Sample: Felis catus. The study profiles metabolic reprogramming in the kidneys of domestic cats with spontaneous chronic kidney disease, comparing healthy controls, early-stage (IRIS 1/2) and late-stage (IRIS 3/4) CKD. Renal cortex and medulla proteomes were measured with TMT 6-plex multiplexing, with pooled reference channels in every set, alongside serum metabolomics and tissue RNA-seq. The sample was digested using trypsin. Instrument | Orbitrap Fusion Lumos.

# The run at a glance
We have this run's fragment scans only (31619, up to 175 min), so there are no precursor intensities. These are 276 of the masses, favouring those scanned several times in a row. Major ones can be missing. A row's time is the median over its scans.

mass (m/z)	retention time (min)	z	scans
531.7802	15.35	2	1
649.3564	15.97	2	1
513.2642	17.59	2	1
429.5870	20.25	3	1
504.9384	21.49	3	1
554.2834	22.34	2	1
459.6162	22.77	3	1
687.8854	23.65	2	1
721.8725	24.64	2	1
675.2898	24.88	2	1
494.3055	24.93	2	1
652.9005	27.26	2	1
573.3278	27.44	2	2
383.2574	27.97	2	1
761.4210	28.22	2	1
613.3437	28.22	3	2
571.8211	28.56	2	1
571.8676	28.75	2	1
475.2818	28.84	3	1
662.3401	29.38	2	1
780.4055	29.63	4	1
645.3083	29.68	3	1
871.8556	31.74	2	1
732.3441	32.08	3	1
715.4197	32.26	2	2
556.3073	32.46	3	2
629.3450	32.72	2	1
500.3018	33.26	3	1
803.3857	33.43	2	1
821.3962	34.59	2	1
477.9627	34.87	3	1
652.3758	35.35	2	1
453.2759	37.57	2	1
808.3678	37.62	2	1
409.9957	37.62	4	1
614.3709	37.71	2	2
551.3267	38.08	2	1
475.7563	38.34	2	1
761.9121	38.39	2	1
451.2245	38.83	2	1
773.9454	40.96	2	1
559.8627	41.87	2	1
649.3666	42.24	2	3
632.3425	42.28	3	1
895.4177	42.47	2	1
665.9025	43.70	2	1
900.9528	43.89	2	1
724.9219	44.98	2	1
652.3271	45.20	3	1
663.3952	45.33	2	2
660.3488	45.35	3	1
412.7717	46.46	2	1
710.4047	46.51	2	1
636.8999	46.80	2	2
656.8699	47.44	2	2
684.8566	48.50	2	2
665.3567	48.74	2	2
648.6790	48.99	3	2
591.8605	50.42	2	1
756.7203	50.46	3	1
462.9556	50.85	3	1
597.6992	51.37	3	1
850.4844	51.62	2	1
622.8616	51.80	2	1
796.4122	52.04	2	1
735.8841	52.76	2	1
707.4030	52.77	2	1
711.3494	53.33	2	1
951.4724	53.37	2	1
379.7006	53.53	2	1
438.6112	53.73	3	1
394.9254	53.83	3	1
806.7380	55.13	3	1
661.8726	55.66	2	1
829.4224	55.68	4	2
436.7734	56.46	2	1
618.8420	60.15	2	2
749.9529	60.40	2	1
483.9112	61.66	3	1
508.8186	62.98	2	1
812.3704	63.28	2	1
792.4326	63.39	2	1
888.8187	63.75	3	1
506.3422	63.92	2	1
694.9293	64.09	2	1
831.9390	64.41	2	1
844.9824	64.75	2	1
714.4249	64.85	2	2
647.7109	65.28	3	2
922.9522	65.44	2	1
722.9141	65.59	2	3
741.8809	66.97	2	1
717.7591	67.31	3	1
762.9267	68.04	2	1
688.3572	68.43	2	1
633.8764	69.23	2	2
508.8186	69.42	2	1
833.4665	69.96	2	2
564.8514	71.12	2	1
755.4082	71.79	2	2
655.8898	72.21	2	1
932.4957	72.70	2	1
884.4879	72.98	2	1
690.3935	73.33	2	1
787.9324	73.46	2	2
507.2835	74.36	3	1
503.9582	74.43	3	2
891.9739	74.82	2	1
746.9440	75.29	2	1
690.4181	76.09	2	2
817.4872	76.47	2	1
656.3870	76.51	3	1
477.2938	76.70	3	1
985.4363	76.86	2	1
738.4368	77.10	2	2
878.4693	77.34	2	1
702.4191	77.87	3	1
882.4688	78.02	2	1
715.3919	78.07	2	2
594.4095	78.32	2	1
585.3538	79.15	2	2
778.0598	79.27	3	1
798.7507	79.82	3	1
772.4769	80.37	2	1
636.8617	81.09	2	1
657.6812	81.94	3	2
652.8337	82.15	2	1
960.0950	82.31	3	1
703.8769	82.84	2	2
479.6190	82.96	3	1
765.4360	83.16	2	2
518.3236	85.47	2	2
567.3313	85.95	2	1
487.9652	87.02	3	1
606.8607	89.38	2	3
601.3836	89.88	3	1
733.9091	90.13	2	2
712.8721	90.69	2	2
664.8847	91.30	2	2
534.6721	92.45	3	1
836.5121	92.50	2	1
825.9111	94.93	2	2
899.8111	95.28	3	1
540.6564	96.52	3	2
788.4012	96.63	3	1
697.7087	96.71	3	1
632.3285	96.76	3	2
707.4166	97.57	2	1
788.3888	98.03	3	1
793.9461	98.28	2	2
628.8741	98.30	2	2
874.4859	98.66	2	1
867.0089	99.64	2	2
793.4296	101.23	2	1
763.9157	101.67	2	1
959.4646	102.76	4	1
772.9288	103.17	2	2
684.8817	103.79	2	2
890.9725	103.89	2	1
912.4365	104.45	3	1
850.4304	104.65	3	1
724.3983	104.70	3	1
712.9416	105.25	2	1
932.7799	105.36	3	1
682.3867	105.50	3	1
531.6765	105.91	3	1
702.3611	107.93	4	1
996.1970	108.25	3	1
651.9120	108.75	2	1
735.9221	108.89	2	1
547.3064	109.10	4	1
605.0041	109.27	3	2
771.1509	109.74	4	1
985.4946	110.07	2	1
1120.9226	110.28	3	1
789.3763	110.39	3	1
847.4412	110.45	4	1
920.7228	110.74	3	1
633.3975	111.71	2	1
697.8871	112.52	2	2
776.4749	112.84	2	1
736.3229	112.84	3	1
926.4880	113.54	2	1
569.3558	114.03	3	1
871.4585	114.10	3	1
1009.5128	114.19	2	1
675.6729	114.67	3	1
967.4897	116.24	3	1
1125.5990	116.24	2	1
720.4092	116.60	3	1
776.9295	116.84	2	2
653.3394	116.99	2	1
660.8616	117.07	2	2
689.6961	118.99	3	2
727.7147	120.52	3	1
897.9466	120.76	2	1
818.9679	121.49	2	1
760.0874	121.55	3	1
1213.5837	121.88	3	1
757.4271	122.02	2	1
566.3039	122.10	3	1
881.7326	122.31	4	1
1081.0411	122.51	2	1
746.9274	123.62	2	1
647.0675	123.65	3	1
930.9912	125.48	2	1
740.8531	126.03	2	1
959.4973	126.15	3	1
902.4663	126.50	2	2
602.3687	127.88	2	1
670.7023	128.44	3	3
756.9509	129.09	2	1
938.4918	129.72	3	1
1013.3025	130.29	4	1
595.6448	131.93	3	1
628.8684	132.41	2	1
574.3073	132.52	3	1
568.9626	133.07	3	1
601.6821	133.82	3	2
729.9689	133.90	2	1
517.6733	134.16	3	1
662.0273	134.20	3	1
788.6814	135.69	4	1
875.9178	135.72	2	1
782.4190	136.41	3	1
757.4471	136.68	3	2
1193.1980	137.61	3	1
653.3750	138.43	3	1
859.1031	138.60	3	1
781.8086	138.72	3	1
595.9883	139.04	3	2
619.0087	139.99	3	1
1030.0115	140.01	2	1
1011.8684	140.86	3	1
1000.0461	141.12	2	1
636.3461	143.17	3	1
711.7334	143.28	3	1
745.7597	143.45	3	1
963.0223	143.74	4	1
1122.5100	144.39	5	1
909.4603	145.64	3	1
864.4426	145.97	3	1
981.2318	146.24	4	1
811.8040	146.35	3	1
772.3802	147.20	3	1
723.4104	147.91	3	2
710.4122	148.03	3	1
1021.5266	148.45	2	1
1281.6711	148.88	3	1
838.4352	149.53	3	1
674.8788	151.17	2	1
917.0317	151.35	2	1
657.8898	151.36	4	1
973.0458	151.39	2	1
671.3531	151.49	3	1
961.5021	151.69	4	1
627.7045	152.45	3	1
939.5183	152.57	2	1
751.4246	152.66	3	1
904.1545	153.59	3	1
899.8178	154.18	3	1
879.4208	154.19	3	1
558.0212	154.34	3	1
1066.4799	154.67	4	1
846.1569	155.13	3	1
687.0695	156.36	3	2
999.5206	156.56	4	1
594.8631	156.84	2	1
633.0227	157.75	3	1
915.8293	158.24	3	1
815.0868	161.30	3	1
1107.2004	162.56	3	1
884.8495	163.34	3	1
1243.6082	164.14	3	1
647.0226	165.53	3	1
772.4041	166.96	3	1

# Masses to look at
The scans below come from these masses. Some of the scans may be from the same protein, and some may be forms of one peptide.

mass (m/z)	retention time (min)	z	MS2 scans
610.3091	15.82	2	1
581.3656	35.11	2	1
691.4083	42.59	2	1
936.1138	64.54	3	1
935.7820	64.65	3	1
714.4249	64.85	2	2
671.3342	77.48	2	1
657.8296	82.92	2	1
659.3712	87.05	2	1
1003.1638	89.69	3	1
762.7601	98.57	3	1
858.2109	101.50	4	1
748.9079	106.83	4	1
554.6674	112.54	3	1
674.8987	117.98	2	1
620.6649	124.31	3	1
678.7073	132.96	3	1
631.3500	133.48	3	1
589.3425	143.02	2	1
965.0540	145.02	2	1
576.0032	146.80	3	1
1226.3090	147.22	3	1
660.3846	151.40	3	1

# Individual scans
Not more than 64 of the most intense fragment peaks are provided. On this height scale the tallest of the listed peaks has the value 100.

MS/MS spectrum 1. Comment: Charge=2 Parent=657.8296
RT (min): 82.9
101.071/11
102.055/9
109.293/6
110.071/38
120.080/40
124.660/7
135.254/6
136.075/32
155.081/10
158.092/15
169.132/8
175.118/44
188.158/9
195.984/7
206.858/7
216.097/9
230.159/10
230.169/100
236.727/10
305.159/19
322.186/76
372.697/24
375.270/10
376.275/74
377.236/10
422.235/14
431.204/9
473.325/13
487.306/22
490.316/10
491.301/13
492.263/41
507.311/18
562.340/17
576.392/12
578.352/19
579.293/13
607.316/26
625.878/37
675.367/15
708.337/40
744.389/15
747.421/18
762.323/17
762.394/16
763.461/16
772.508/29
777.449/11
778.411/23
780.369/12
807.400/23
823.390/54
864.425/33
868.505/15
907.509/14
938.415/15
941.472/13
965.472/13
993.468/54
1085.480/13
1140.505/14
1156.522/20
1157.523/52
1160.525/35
Labelled peaks:
* 102.055 = E immonium
* 120.080 = F immonium
* 158.092 = y1-NH3
* 175.118 = y1
* 230.169 = whole tag
* 305.159 = y2-NH3
* 322.186 = y2
* 377.236 = b1
* 492.263 = b2
* 579.293 = b3
* 607.316 = y5
* 708.337 = b4
* 807.400 = b5
* 823.390 = y7
* 864.425 = b6
* 938.415 = y8
* 965.472 = a7
* 993.468 = b7
Peptide call: [+229.1629]-FDSEVGEFR [high]

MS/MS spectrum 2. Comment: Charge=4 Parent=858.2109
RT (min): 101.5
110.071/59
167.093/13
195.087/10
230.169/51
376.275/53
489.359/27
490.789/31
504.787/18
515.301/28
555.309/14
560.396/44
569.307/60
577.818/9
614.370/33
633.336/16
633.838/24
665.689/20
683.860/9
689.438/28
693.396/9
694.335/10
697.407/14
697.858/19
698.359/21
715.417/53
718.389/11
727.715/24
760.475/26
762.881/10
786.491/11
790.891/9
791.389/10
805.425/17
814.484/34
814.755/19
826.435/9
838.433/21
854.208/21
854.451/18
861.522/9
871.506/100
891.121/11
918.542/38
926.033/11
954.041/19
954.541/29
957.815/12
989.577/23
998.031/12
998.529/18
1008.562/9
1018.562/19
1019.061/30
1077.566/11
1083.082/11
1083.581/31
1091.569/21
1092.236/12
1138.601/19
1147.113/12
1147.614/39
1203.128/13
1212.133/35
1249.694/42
Labelled peaks:
* 110.071 = H immonium
* 167.093 = GH-CO internal
* 195.087 = GH internal
* 230.169 = whole tag
* 376.275 = y1
* 489.359 = y2
* 504.787 = b8^2
* 515.301 = b3
* 560.396 = y3
* 569.307 = b9^2
* 614.370 = b4
* 633.336 = b10^2
* 633.838 = b10^2 isotope
* 665.689 = b15^3
* 689.438 = y4
* 697.407 = b5-H2O
* 697.858 = b11^2
* 698.359 = b11^2 isotope
* 715.417 = b5
* 718.389 = y11^2
* 727.715 = b16^3
* 760.475 = y5
* 786.491 = a6
* 790.891 = b13^2
* 791.389 = b13^2 isotope
* 814.484 = b6
* 861.522 = y6
* 871.506 = b7
* 918.542 = y7
* 954.041 = y14^2
* 954.541 = y14^2 isotope
* 989.577 = y8
* 998.031 = b15^2
* 998.529 = b15^2 isotope
* 1008.562 = b8
* 1018.562 = y15^2
* 1019.061 = y15^2 isotope
* 1083.082 = y16^2
* 1138.601 = y17-NH3^2
* 1147.113 = y17^2
* 1203.128 = y18-NH3^2
* 1249.694 = y10
Peptide call: [+229.1629]-GVEVTVGHEQEEGGK[+229.1629]WPYAGTAEAIK[+229.1629] [high]

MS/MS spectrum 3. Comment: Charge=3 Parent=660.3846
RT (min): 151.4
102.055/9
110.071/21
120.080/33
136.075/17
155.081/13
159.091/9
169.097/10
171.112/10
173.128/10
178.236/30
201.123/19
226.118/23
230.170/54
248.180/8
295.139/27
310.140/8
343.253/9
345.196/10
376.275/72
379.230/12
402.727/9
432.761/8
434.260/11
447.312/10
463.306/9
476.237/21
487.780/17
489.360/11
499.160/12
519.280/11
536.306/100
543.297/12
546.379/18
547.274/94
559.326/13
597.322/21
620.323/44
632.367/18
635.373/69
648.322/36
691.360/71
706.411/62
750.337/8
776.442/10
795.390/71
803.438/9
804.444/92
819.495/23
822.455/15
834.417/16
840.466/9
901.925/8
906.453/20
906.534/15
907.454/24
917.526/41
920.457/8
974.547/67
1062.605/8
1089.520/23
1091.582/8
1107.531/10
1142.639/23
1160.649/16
Labelled peaks:
* 120.080 = F immonium
* 171.112 = LG internal
* 173.128 = SL-CO internal
* 201.123 = SL internal
* 230.170 = whole tag
* 345.196 = y4-NH3^2
* 376.275 = y1
* 434.260 = b2
* 519.280 = y2-NH3
* 536.306 = y2
* 620.323 = b4
* 635.373 = y3
* 691.360 = b5
* 706.411 = y4
* 804.444 = b6
* 819.495 = y5
* 906.534 = y6
* 917.526 = b7
* 974.547 = b8
* 1142.639 = b10-H2O
* 1160.649 = b10
Peptide call: [+229.1629]-FGAN[+0.9840]AILGVSLAVC[+57.0215]K[+229.1629] [high]

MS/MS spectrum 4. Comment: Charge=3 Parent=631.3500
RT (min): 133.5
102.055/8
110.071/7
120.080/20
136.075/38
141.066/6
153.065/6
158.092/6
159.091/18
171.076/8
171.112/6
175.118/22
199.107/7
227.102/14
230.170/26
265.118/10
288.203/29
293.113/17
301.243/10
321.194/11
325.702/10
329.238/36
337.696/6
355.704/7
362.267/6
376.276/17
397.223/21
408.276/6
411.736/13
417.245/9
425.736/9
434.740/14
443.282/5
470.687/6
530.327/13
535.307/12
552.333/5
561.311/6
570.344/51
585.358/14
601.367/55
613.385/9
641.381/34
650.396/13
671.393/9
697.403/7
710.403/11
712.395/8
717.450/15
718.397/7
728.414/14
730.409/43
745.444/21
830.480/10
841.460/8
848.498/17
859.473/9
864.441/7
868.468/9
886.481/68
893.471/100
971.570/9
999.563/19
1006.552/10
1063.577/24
Labelled peaks:
* 102.055 = E immonium
* 136.075 = Y immonium
* 158.092 = y1-NH3
* 171.112 = GI internal
* 175.118 = y1
* 230.170 = whole tag
* 265.118 = YE-CO internal
* 288.203 = y2
* 293.113 = YE internal
* 301.243 = a1
* 329.238 = b1
* 408.276 = b2-H2O
* 417.245 = y3
* 530.327 = y4
* 552.333 = b4-H2O
* 570.344 = b4
* 601.367 = y5
* 613.385 = a5
* 641.381 = b5
* 710.403 = b6-H2O
* 712.395 = y6-H2O
* 728.414 = b6
* 730.409 = y6
* 868.468 = b8-H2O
* 886.481 = b8
* 893.471 = y7
* 971.570 = a9
* 999.563 = b9
* 1006.552 = y8
* 1063.577 = y9
Peptide call: [+229.1629]-VPSGASTGIYEALELR [high]

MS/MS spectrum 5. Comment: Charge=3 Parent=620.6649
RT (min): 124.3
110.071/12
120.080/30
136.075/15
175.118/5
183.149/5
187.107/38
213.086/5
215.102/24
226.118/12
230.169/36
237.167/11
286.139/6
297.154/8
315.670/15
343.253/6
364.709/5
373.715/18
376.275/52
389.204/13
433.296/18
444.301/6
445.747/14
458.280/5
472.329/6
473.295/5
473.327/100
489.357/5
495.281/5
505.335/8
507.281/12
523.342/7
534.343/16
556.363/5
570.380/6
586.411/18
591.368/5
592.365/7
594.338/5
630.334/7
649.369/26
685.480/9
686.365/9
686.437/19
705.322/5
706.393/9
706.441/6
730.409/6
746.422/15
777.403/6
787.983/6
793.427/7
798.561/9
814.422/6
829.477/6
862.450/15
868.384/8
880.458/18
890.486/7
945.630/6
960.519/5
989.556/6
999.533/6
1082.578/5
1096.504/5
Labelled peaks:
* 120.080 = F immonium
* 230.169 = whole tag
* 343.253 = b1
* 364.709 = y5-H2O^2
* 373.715 = y5^2
* 376.275 = y1
* 433.296 = y2
* 444.301 = b2
* 534.343 = y3
* 591.368 = b3
* 649.369 = y4
* 706.393 = b4
* 746.422 = y5
* 793.427 = b5
* 862.450 = b6-H2O
* 880.458 = b6
Peptide call: [+229.1629]-LTFDSSFSPN[+0.9840]TGK[+229.1629] [high]

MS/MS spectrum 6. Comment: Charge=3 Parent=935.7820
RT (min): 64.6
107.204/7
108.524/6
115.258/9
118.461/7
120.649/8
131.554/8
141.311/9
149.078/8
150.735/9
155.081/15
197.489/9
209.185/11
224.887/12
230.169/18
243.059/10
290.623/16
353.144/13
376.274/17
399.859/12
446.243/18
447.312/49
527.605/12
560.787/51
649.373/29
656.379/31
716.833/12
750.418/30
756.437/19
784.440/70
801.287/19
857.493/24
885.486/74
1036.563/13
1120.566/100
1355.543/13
Labelled peaks:
* 155.081 = PG internal
* 230.169 = whole tag
* 376.274 = y1
* 446.243 = b2
* 447.312 = y2
* 560.787 = y9^2
* 649.373 = y4
* 656.379 = b4
* 750.418 = y5
* 784.440 = b5
* 857.493 = a6
* 885.486 = b6
* 1120.566 = y9
Peptide call: [+229.1629]-ESPLQTPADDGSEEPGSETSDAK[+229.1629] [fairly high]

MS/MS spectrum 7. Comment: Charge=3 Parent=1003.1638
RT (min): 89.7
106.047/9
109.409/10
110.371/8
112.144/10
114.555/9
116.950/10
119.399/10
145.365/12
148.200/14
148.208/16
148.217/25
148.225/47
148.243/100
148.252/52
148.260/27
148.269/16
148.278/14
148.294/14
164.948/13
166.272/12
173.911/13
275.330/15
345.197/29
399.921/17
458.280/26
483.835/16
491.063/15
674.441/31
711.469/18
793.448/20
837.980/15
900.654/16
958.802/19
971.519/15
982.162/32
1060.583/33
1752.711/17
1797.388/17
Labelled peaks:
* 345.197 = b1
* 458.280 = b2
* 674.441 = y4
* 1060.583 = y8
Peptide call: [+229.1629]-DLPSQGSYTLM[+15.9949]QDHEGDVDQGLK[+229.1629] [low]

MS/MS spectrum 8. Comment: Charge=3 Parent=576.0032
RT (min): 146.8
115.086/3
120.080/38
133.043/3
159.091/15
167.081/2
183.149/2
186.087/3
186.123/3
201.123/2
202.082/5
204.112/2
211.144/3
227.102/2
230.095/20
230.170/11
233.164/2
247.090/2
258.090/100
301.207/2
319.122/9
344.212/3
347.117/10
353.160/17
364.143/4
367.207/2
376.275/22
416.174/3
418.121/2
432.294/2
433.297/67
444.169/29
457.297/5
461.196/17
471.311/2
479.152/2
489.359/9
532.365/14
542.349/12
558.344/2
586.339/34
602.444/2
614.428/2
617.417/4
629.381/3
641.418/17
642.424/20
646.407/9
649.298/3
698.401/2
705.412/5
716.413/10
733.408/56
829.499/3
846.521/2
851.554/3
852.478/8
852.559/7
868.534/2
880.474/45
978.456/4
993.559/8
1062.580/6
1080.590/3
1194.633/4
Labelled peaks:
* 230.170 = whole tag
* 301.207 = b1
* 376.275 = y1
* 433.297 = y2
* 716.413 = y5-NH3
* 829.499 = b4-NH3
* 846.521 = b4
* 880.474 = y6
* 993.559 = b5
Peptide call: [+229.1629]-AGK[+229.1629]MM[+15.9949]QATGK[+229.1629] [low]

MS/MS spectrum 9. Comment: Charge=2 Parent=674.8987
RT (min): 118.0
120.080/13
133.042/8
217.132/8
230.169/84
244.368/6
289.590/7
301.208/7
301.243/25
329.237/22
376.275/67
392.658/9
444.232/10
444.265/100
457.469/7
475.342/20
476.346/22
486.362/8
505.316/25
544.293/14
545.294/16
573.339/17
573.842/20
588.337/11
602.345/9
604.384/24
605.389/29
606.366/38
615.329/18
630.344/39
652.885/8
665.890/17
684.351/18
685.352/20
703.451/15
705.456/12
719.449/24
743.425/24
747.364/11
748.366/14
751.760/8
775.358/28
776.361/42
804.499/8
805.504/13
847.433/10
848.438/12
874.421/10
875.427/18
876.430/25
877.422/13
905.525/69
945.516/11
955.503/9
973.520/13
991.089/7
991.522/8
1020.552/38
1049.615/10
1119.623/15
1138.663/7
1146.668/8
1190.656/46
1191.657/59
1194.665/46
Labelled peaks:
* 230.169 = whole tag
* 301.243 = a1
* 329.237 = b1
* 376.275 = y1
* 444.265 = b2
* 505.316 = y2
* 602.345 = a3
* 606.366 = y3
* 630.344 = b3
* 665.890 = parent-H2O^2
* 719.449 = y4
* 743.425 = b4
* 905.525 = y5
* 945.516 = a6
* 955.503 = b6-H2O
* 973.520 = b6
* 1020.552 = y6
Peptide call: [+229.1629]-VDWLTEK[+229.1629] [high]
Apparently also in the isolation window: [+229.1629]-AENAC[+57.0215]VPPFTVEVK[+229.1629], charge 3, m/z 673.70; its peaks: y2 475.342, b3 544.293, y3 604.384, b4 615.329, y4 703.451, b5 775.358, y5 804.499, b6 874.421

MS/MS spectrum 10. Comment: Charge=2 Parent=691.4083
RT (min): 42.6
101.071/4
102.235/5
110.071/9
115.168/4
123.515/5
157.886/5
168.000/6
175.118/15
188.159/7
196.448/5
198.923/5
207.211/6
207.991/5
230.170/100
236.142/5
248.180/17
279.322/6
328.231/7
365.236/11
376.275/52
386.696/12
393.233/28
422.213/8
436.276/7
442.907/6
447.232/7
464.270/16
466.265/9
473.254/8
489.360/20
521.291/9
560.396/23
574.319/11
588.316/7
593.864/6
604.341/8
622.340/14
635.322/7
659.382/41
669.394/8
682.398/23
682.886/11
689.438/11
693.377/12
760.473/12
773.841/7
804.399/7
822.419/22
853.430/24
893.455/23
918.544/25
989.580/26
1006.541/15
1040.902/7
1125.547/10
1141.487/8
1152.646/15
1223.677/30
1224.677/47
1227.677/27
Against scan 2, the neutral mass is about 2048.01 Da lighter. Recurring here: scan 2's y1, y2, y3, y4, y5, y7 and y8.
Labelled peaks:
* 230.170 = whole tag
* 365.236 = a1
* 376.275 = y1
* 393.233 = b1
* 436.276 = a2
* 464.270 = b2
* 489.360 = y2
* 521.291 = b3
* 560.396 = y3
* 622.340 = b4
* 682.398 = parent-H2O^2
* 689.438 = y4
* 693.377 = b5
* 760.473 = y5
* 822.419 = b6
* 893.455 = b7
* 918.544 = y7
* 989.580 = y8
* 1006.541 = b8
Peptide call: [+229.1629]-YAGTAEAIK[+229.1629] [high]

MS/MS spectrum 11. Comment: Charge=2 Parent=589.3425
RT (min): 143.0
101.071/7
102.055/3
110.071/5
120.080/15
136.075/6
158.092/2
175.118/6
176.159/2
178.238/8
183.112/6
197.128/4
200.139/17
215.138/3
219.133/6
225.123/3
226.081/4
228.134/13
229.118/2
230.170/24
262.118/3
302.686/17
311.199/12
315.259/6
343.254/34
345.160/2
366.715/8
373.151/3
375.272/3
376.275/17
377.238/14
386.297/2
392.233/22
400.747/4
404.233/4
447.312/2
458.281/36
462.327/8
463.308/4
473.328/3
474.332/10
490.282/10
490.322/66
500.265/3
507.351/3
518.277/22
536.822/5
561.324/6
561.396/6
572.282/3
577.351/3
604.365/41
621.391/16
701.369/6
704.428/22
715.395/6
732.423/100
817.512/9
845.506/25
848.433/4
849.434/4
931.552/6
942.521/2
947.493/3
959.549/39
Labelled peaks:
* 101.071 = Q immonium
* 120.080 = F immonium
* 200.139 = IN-CO internal
* 219.133 = y2
* 228.134 = IN internal
* 230.170 = whole tag
* 262.118 = FN internal
* 315.259 = a1
* 343.254 = b1
* 462.327 = a2
* 490.322 = b2
* 604.365 = b3
* 704.428 = a4
* 715.395 = b4-NH3
* 732.423 = b4
* 817.512 = a5
* 845.506 = b5
* 931.552 = a6
* 942.521 = b6-NH3
* 959.549 = b6
Peptide call: [+229.1629]-LFNQINIS [fairly high]

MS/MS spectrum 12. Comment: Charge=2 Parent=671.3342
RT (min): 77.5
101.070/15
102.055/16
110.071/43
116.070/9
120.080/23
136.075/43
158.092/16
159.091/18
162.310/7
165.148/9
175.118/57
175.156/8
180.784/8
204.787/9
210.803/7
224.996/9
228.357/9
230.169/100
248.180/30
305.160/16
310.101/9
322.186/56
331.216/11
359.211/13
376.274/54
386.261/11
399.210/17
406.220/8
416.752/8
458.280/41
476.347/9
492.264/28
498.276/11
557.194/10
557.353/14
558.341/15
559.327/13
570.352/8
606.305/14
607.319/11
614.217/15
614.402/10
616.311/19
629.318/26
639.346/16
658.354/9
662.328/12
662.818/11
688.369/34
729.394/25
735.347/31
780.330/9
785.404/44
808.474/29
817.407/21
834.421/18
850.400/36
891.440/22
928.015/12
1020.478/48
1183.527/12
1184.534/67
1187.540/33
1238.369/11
Labelled peaks:
* 102.055 = E immonium
* 120.080 = F immonium
* 158.092 = y1-NH3
* 175.118 = y1
* 230.169 = whole tag
* 305.160 = y2-NH3
* 322.186 = y2
* 492.264 = b2
* 606.305 = b3
* 607.319 = y5
* 662.328 = parent-H2O^2
* 662.818 = parent-NH3^2
* 735.347 = b4
* 834.421 = b5
* 850.400 = y7
* 891.440 = b6
* 1020.478 = b7
Peptide call: [+229.1629]-FDNEVGEFR [high]

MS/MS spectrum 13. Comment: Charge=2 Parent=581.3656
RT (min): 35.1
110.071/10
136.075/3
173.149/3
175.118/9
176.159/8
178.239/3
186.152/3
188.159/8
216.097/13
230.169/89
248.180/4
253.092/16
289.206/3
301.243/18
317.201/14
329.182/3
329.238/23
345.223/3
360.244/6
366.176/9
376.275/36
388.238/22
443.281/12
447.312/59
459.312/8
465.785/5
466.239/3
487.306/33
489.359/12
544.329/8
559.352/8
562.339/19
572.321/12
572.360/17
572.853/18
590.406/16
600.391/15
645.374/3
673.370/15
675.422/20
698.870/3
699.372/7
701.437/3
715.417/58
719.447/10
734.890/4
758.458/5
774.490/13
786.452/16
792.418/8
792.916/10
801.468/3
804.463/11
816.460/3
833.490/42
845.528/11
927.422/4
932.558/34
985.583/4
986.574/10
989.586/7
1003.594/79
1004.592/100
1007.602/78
Labelled peaks:
* 216.097 = ASG internal
* 230.169 = whole tag
* 301.243 = a1
* 329.238 = b1
* 376.275 = y1
* 459.312 = a3
* 487.306 = b3
* 489.359 = y2
* 544.329 = b4
* 572.360 = parent-H2O^2
* 572.853 = parent-NH3^2
* 600.391 = y3-H2O
* 645.374 = a5
* 673.370 = b5
* 675.422 = y4
* 758.458 = a6
* 786.452 = b6
* 816.460 = y6-NH3
* 833.490 = y6
Peptide call: [+229.1629]-VASGELK[+229.1629] [fairly high]

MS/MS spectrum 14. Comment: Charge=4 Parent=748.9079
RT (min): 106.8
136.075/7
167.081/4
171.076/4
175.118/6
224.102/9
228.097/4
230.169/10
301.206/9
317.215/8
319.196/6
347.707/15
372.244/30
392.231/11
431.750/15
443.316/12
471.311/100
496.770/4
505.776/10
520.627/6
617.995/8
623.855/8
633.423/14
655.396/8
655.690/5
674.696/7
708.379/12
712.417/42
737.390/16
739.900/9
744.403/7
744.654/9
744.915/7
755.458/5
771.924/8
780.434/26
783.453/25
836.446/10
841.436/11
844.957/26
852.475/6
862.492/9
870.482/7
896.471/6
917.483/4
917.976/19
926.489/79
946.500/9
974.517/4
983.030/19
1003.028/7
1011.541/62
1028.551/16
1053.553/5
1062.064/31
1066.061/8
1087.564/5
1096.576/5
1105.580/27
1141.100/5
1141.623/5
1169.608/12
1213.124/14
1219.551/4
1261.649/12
Labelled peaks:
* 136.075 = Y immonium
* 175.118 = y1
* 230.169 = whole tag
* 301.206 = b1
* 317.215 = y3^2
* 372.244 = b2
* 431.750 = y5^2
* 443.316 = a3
* 471.311 = b3
* 520.627 = y11^3
* 617.995 = y13^3
* 623.855 = y8^2
* 633.423 = y3
* 655.396 = b5
* 655.690 = y14^3
* 674.696 = y15^3
* 708.379 = y16^3
* 712.417 = b6
* 737.390 = y17^3
* 744.403 = parent-H2O^4
* 744.654 = parent-NH3^4
* 744.915 = y10^2
* 755.458 = a7
* 771.924 = y11-NH3^2
* 780.434 = y11^2
* 783.453 = b7
* 836.446 = y12-NH3^2
* 841.436 = y21^3
* 844.957 = y12^2
* 852.475 = b8-H2O
* 862.492 = y5
* 870.482 = b8
* 917.483 = y13-H2O^2
* 917.976 = y13-NH3^2
* 926.489 = y13^2
* 974.517 = y14-NH3^2
* 983.030 = y14^2
* 1003.028 = y15-NH3^2
* 1011.541 = y15^2
* 1028.551 = b10
* 1053.553 = y16-NH3^2
* 1062.064 = y16^2
* 1066.061 = b19^2
* 1096.576 = y17-H2O^2
* 1105.580 = y17^2
* 1141.100 = y18^2
* 1169.608 = y19^2
* 1213.124 = y20^2
* 1261.649 = y21^2
Peptide call: [+229.1629]-AAVPSGASTGIYEALELRDNDK[+229.1629]TR [high]

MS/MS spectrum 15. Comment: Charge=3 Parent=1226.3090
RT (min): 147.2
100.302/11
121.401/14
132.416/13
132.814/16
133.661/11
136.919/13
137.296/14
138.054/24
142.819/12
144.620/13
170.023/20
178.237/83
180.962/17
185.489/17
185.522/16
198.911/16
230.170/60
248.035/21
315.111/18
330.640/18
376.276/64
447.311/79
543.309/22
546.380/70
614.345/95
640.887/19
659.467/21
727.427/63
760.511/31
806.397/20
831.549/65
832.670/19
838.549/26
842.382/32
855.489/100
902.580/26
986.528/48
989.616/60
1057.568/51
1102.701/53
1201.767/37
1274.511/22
Labelled peaks: nothing assigned
Peptide call: no confident match

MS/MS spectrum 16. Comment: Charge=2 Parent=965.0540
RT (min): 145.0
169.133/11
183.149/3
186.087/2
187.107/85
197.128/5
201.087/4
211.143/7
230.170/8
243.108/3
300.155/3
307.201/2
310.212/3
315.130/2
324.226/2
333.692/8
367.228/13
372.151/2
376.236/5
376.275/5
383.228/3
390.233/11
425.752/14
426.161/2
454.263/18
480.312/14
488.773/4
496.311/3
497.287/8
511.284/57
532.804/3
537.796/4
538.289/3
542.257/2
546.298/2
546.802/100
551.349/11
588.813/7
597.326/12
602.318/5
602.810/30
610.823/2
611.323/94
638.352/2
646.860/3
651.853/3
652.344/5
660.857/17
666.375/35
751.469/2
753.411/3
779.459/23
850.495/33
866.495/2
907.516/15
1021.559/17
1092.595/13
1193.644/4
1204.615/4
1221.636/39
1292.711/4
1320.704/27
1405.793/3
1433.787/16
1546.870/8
Labelled peaks:
* 169.133 = PV-CO internal
* 183.149 = LP-CO internal
* 186.087 = NA internal
* 187.107 = y2
* 197.128 = PV internal
* 201.087 = AE internal
* 211.143 = LP internal
* 230.170 = whole tag
* 243.108 = AGN internal
* 300.155 = IAD internal
* 310.212 = LPV internal
* 315.130 = NAE internal
* 324.226 = ILP internal
* 367.228 = b1
* 372.151 = GNAE internal
* 383.228 = y4
* 480.312 = b2
* 496.311 = y5
* 511.284 = b8^2
* 537.796 = b9-H2O^2
* 538.289 = b9-NH3^2
* 546.802 = b9^2
* 551.349 = b3
* 602.318 = b10-H2O^2
* 602.810 = b10-NH3^2
* 611.323 = b10^2
* 651.853 = b11-H2O^2
* 652.344 = b11-NH3^2
* 660.857 = b11^2
* 666.375 = b4
* 751.469 = a5
* 779.459 = b5
* 850.495 = b6
* 907.516 = b7
* 1021.559 = b8
* 1092.595 = b9
* 1193.644 = a10
* 1204.615 = b10-NH3
* 1221.636 = b10
* 1292.711 = a11
* 1320.704 = b11
* 1405.793 = a12
* 1433.787 = b12
* 1546.870 = b13
Peptide call: [+229.1629]-HIADLAGNAEVILPVPA [high]

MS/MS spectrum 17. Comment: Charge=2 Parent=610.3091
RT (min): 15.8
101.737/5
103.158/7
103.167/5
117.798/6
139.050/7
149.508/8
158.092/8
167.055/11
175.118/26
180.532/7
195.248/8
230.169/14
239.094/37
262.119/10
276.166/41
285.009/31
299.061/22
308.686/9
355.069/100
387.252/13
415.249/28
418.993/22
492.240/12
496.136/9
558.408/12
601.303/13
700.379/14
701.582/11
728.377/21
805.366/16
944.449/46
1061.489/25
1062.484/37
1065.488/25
Labelled peaks:
* 158.092 = y1-NH3
* 175.118 = y1
* 230.169 = whole tag
* 276.166 = y2
* 387.252 = a2
* 415.249 = b2
* 492.240 = y4
* 601.303 = parent-H2O^2
* 700.379 = a5
* 728.377 = b5
* 805.366 = y7
* 944.449 = b7
Peptide call: [+229.1629]-GQPSESETR [high]

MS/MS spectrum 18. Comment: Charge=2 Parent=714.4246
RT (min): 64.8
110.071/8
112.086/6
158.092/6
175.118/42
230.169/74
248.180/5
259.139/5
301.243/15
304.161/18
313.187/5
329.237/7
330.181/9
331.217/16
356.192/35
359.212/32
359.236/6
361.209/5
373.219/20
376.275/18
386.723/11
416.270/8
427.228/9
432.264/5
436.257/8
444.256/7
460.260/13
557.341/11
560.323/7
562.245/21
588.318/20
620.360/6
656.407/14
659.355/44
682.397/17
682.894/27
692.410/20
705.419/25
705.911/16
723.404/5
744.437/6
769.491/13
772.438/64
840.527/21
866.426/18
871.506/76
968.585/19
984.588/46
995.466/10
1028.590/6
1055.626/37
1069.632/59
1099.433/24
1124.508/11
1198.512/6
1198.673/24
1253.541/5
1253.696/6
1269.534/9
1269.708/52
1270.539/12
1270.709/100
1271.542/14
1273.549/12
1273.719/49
Labelled peaks:
* 112.086 = R-NH3 immonium
* 158.092 = y1-NH3
* 175.118 = y1
* 230.169 = whole tag
* 259.139 = y2-NH3
* 313.187 = QAL internal
* 331.217 = a1
* 356.192 = y3-NH3
* 359.212 = b1
* 373.219 = y3
* 427.228 = y4-NH3
* 432.264 = a2
* 444.256 = y4
* 460.260 = b2
* 557.341 = y5
* 560.323 = a3
* 588.318 = b3
* 656.407 = y6
* 659.355 = b4
* 705.419 = parent-H2O^2
* 705.911 = parent-NH3^2
* 769.491 = y7
* 772.438 = b5
* 840.527 = y8
* 871.506 = b6
* 968.585 = y9
* 984.588 = b7
* 1055.626 = b8
* 1069.632 = y10
Peptide call: [+229.1629]-ETQALVLAPTR [high]

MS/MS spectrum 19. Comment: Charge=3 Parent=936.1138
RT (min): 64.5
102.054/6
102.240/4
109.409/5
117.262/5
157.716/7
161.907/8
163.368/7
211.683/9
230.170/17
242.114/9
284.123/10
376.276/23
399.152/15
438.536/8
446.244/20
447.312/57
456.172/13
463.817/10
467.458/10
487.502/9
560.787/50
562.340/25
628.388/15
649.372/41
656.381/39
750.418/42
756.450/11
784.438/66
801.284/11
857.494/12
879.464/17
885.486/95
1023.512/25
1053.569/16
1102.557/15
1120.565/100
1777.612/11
Labelled peaks:
* 102.054 = E immonium
* 230.170 = whole tag
* 242.114 = PGS internal
* 284.123 = PAD internal
* 376.276 = y1
* 399.152 = PADD internal
* 446.244 = b2
* 447.312 = y2
* 456.172 = PADDG internal
* 560.787 = y9^2
* 562.340 = y3
* 628.388 = a4
* 649.372 = y4
* 656.381 = b4
* 750.418 = y5
* 784.438 = b5
* 857.494 = a6
* 879.464 = y6
* 885.486 = b6
* 1023.512 = y8
* 1053.569 = b8
* 1102.557 = y9-H2O
* 1120.565 = y9
Peptide call: [+229.1629]-ESPLQTPADDGSEEPGSETSDAK[+229.1629] via the M+1 peak [high]

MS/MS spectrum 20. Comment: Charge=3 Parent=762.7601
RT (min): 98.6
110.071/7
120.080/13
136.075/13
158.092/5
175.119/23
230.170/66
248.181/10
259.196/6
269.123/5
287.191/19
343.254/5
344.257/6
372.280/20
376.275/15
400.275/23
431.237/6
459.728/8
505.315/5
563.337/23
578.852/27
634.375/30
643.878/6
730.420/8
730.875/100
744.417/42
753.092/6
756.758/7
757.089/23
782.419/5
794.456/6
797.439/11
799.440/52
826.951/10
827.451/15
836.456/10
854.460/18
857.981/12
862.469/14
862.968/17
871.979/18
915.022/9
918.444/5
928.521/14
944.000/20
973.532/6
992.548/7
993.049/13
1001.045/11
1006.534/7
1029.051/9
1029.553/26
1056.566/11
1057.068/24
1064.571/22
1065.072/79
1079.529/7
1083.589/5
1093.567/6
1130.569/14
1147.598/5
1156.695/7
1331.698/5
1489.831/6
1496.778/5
Labelled peaks:
* 120.080 = F immonium
* 136.075 = Y immonium
* 158.092 = y1-NH3
* 175.119 = y1
* 230.170 = whole tag
* 259.196 = a1
* 287.191 = b1
* 372.280 = a2
* 400.275 = b2
* 431.237 = y3
* 563.337 = b3
* 578.852 = y8^2
* 634.375 = b4
* 744.417 = b9^2
* 756.758 = parent-H2O^3
* 757.089 = parent-NH3^3
* 782.419 = y7-NH3
* 797.439 = b5
* 799.440 = y7
* 826.951 = y12^2
* 827.451 = b11-H2O^2
* 836.456 = b11^2
* 854.460 = b6
* 862.469 = y13^2
* 862.968 = b12-H2O^2
* 871.979 = b12^2
* 928.521 = b13^2
* 944.000 = y14^2
* 992.548 = b14^2
* 993.049 = b14^2 isotope
* 1130.569 = b8
* 1156.695 = y8
* 1489.831 = y11
Peptide call: [+229.1629]-GIYAYGFEK[+229.1629]PSAIQQR [high]

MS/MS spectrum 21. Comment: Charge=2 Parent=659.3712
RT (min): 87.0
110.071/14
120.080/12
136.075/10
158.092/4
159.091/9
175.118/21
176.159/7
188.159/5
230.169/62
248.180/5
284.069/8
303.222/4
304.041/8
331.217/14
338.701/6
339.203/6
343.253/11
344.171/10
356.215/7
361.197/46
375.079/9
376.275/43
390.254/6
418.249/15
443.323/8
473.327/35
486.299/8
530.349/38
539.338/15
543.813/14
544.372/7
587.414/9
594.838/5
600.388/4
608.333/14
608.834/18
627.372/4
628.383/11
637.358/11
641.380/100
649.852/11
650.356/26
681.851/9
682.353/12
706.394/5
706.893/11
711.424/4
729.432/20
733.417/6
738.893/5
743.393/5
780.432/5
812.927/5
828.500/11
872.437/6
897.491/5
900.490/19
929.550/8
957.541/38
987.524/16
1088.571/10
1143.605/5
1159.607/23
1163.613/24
Labelled peaks:
* 158.092 = y1-NH3
* 159.091 = W immonium
* 175.118 = y1
* 230.169 = whole tag
* 303.222 = a1
* 331.217 = b1
* 344.171 = y2-NH3
* 361.197 = y2
* 390.254 = a2
* 418.249 = b2
* 600.388 = a4
* 628.383 = b4
* 711.424 = b5-H2O
* 729.432 = b5
* 828.500 = b6
* 900.490 = y7
* 929.550 = a7
* 957.541 = b7
* 987.524 = y8
Peptide call: [+229.1629]-TSPITVEWR [low]; [+229.1629]-TSPLTVEWR [low]
The sequence fits with Ile and with Leu.

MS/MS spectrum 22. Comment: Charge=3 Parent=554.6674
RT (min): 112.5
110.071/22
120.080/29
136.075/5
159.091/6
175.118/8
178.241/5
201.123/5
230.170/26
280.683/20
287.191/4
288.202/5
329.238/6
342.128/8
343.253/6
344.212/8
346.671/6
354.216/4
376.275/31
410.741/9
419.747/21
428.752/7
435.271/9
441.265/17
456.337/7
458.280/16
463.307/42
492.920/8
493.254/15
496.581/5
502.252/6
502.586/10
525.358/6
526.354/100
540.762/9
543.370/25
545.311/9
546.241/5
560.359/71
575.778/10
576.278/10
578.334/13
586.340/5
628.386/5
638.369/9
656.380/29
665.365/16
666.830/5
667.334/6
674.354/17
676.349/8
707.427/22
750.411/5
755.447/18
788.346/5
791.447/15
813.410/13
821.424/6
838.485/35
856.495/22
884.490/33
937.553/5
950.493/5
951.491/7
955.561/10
Labelled peaks:
* 120.080 = F immonium
* 230.170 = whole tag
* 280.683 = y3^2
* 329.238 = b1
* 354.216 = y4^2
* 376.275 = y1
* 458.280 = b2
* 463.307 = y2
* 560.359 = y3
* 628.386 = a4
* 638.369 = b4-H2O
* 656.380 = b4
* 707.427 = y4
* 755.447 = b5
* 838.485 = b6-H2O
* 856.495 = b6
* 937.553 = b7-H2O
* 955.561 = b7
Peptide call: [+229.1629]-VEPTVTVFPSK[+229.1629] [high]

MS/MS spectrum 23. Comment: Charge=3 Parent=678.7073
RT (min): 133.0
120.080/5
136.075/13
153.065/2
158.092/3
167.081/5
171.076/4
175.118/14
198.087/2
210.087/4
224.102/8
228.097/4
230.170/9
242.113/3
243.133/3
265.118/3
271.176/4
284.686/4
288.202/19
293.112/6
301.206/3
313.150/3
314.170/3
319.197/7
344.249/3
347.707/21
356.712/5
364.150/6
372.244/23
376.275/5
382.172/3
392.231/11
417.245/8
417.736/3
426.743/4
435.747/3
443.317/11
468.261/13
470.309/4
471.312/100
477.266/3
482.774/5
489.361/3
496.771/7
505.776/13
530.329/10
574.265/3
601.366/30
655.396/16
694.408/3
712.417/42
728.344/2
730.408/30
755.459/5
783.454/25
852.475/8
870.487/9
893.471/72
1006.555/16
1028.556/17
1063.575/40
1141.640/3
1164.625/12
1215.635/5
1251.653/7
Relative to scan 4, this peptide measures about 142.07 Da heavier. Shared peaks include scan 4's y2, y3, y4, y5, y6, y7, y8 and y9. Shifted by that mass: scan 4's b1 to 471.312 (b3 here), b4 to 712.417 (b6 here), b5 to 783.454 (b7 here), b6 to 870.487 (b8 here), b8 to 1028.556 (b10 here).
Labelled peaks:
* 136.075 = Y immonium
* 158.092 = y1-NH3
* 175.118 = y1
* 224.102 = PSG-H2O internal
* 230.170 = whole tag
* 242.113 = PSG internal
* 243.133 = LE internal
* 265.118 = YE-CO internal
* 271.176 = y2-NH3
* 288.202 = y2
* 293.112 = YE internal
* 301.206 = b1
* 313.150 = PSGA internal
* 314.170 = EAL internal
* 344.249 = a2
* 364.150 = YEA internal
* 372.244 = b2
* 417.245 = y3
* 443.317 = a3
* 471.312 = b3
* 530.329 = y4
* 601.366 = y5
* 655.396 = b5
* 694.408 = b6-H2O
* 712.417 = b6
* 730.408 = y6
* 755.459 = a7
* 783.454 = b7
* 852.475 = b8-H2O
* 870.487 = b8
* 893.471 = y7
* 1006.555 = y8
* 1028.556 = b10
* 1063.575 = y9
* 1141.640 = b11
* 1164.625 = y10
* 1251.653 = y11
Peptide call: [+229.1629]-AAVPSGASTGIYEALELR [high]

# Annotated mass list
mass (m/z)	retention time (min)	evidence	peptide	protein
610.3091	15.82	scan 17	[+229.1629]-GQPSESETR	ES1 protein homolog, mitochondrial (A0ABI7YWJ1)
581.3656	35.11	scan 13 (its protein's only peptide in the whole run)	[+229.1629]-VASGELK[+229.1629]	HDAC9 (rests on one peptide)
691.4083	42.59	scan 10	[+229.1629]-YAGTAEAIK[+229.1629]	ES1 protein homolog, mitochondrial (A0ABI7YWJ1)
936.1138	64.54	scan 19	[+229.1629]-ESPLQTPADDGSEEPGSETSDAK[+229.1629] via the M+1 peak	MAPT
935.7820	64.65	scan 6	[+229.1629]-ESPLQTPADDGSEEPGSETSDAK[+229.1629]	MAPT
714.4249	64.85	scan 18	[+229.1629]-ETQALVLAPTR	EIF4A2
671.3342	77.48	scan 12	[+229.1629]-FDNEVGEFR	a variant or close relative of Feca-DRB
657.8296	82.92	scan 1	[+229.1629]-FDSEVGEFR	Feca-DRB
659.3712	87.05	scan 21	[+229.1629]-TSPITVEWR (I or L uncertain)	Feca-DRB
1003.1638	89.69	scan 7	[+229.1629]-DLPSQGSYTLM[+15.9949]QDHEGDVDQGLK[+229.1629] (uncertain)	MAPT, if the peptide is right
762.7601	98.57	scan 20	[+229.1629]-GIYAYGFEK[+229.1629]PSAIQQR	EIF4A2
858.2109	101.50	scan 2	[+229.1629]-GVEVTVGHEQEEGGK[+229.1629]WPYAGTAEAIK[+229.1629]	ES1 protein homolog, mitochondrial (A0ABI7YWJ1)
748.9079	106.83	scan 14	[+229.1629]-AAVPSGASTGIYEALELRDNDK[+229.1629]TR	ENO1
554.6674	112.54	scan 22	[+229.1629]-VEPTVTVFPSK[+229.1629]	Feca-DRB
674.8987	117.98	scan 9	[+229.1629]-VDWLTEK[+229.1629]	EIF4A2
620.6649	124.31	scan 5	[+229.1629]-LTFDSSFSPN[+0.9840]TGK[+229.1629]	VDAC2
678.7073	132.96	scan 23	[+229.1629]-AAVPSGASTGIYEALELR	ENO1
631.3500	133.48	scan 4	[+229.1629]-VPSGASTGIYEALELR	ENO1
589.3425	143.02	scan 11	[+229.1629]-LFNQINIS	COPS5
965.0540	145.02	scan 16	[+229.1629]-HIADLAGNAEVILPVPA	ENO1
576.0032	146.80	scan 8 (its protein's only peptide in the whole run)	[+229.1629]-AGK[+229.1629]MM[+15.9949]QATGK[+229.1629] (uncertain)	ICA1, if the peptide is right (rests on one peptide)
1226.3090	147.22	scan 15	unassigned	-
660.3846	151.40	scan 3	[+229.1629]-FGAN[+0.9840]AILGVSLAVC[+57.0215]K[+229.1629]	ENO1

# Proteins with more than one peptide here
- Scans 1, 12, 21 and 22: 4 peptides of MHC class II antigen beta chain (Feca-DRB, C6ZK80) or of its close relatives.
- Scans 2, 10 and 17: 3 peptides of ES1 protein homolog, mitochondrial (A0ABI7YWJ1). These scans cover residues 91-99 and 154-179 of its 233 residues.
- Scans 3, 4, 14, 16 and 23: 5 peptides of phosphopyruvate hydratase (ENO1, A0ABI8AHC4). These scans cover residues 33-56, 106-120 and 133-149 of its 438 residues.
- Scans 9, 18 and 20: 3 peptides of RNA helicase (EIF4A2, A0ABI7ZCN2). These scans cover residues 74-89, 128-138 and 313-319 of its 434 residues.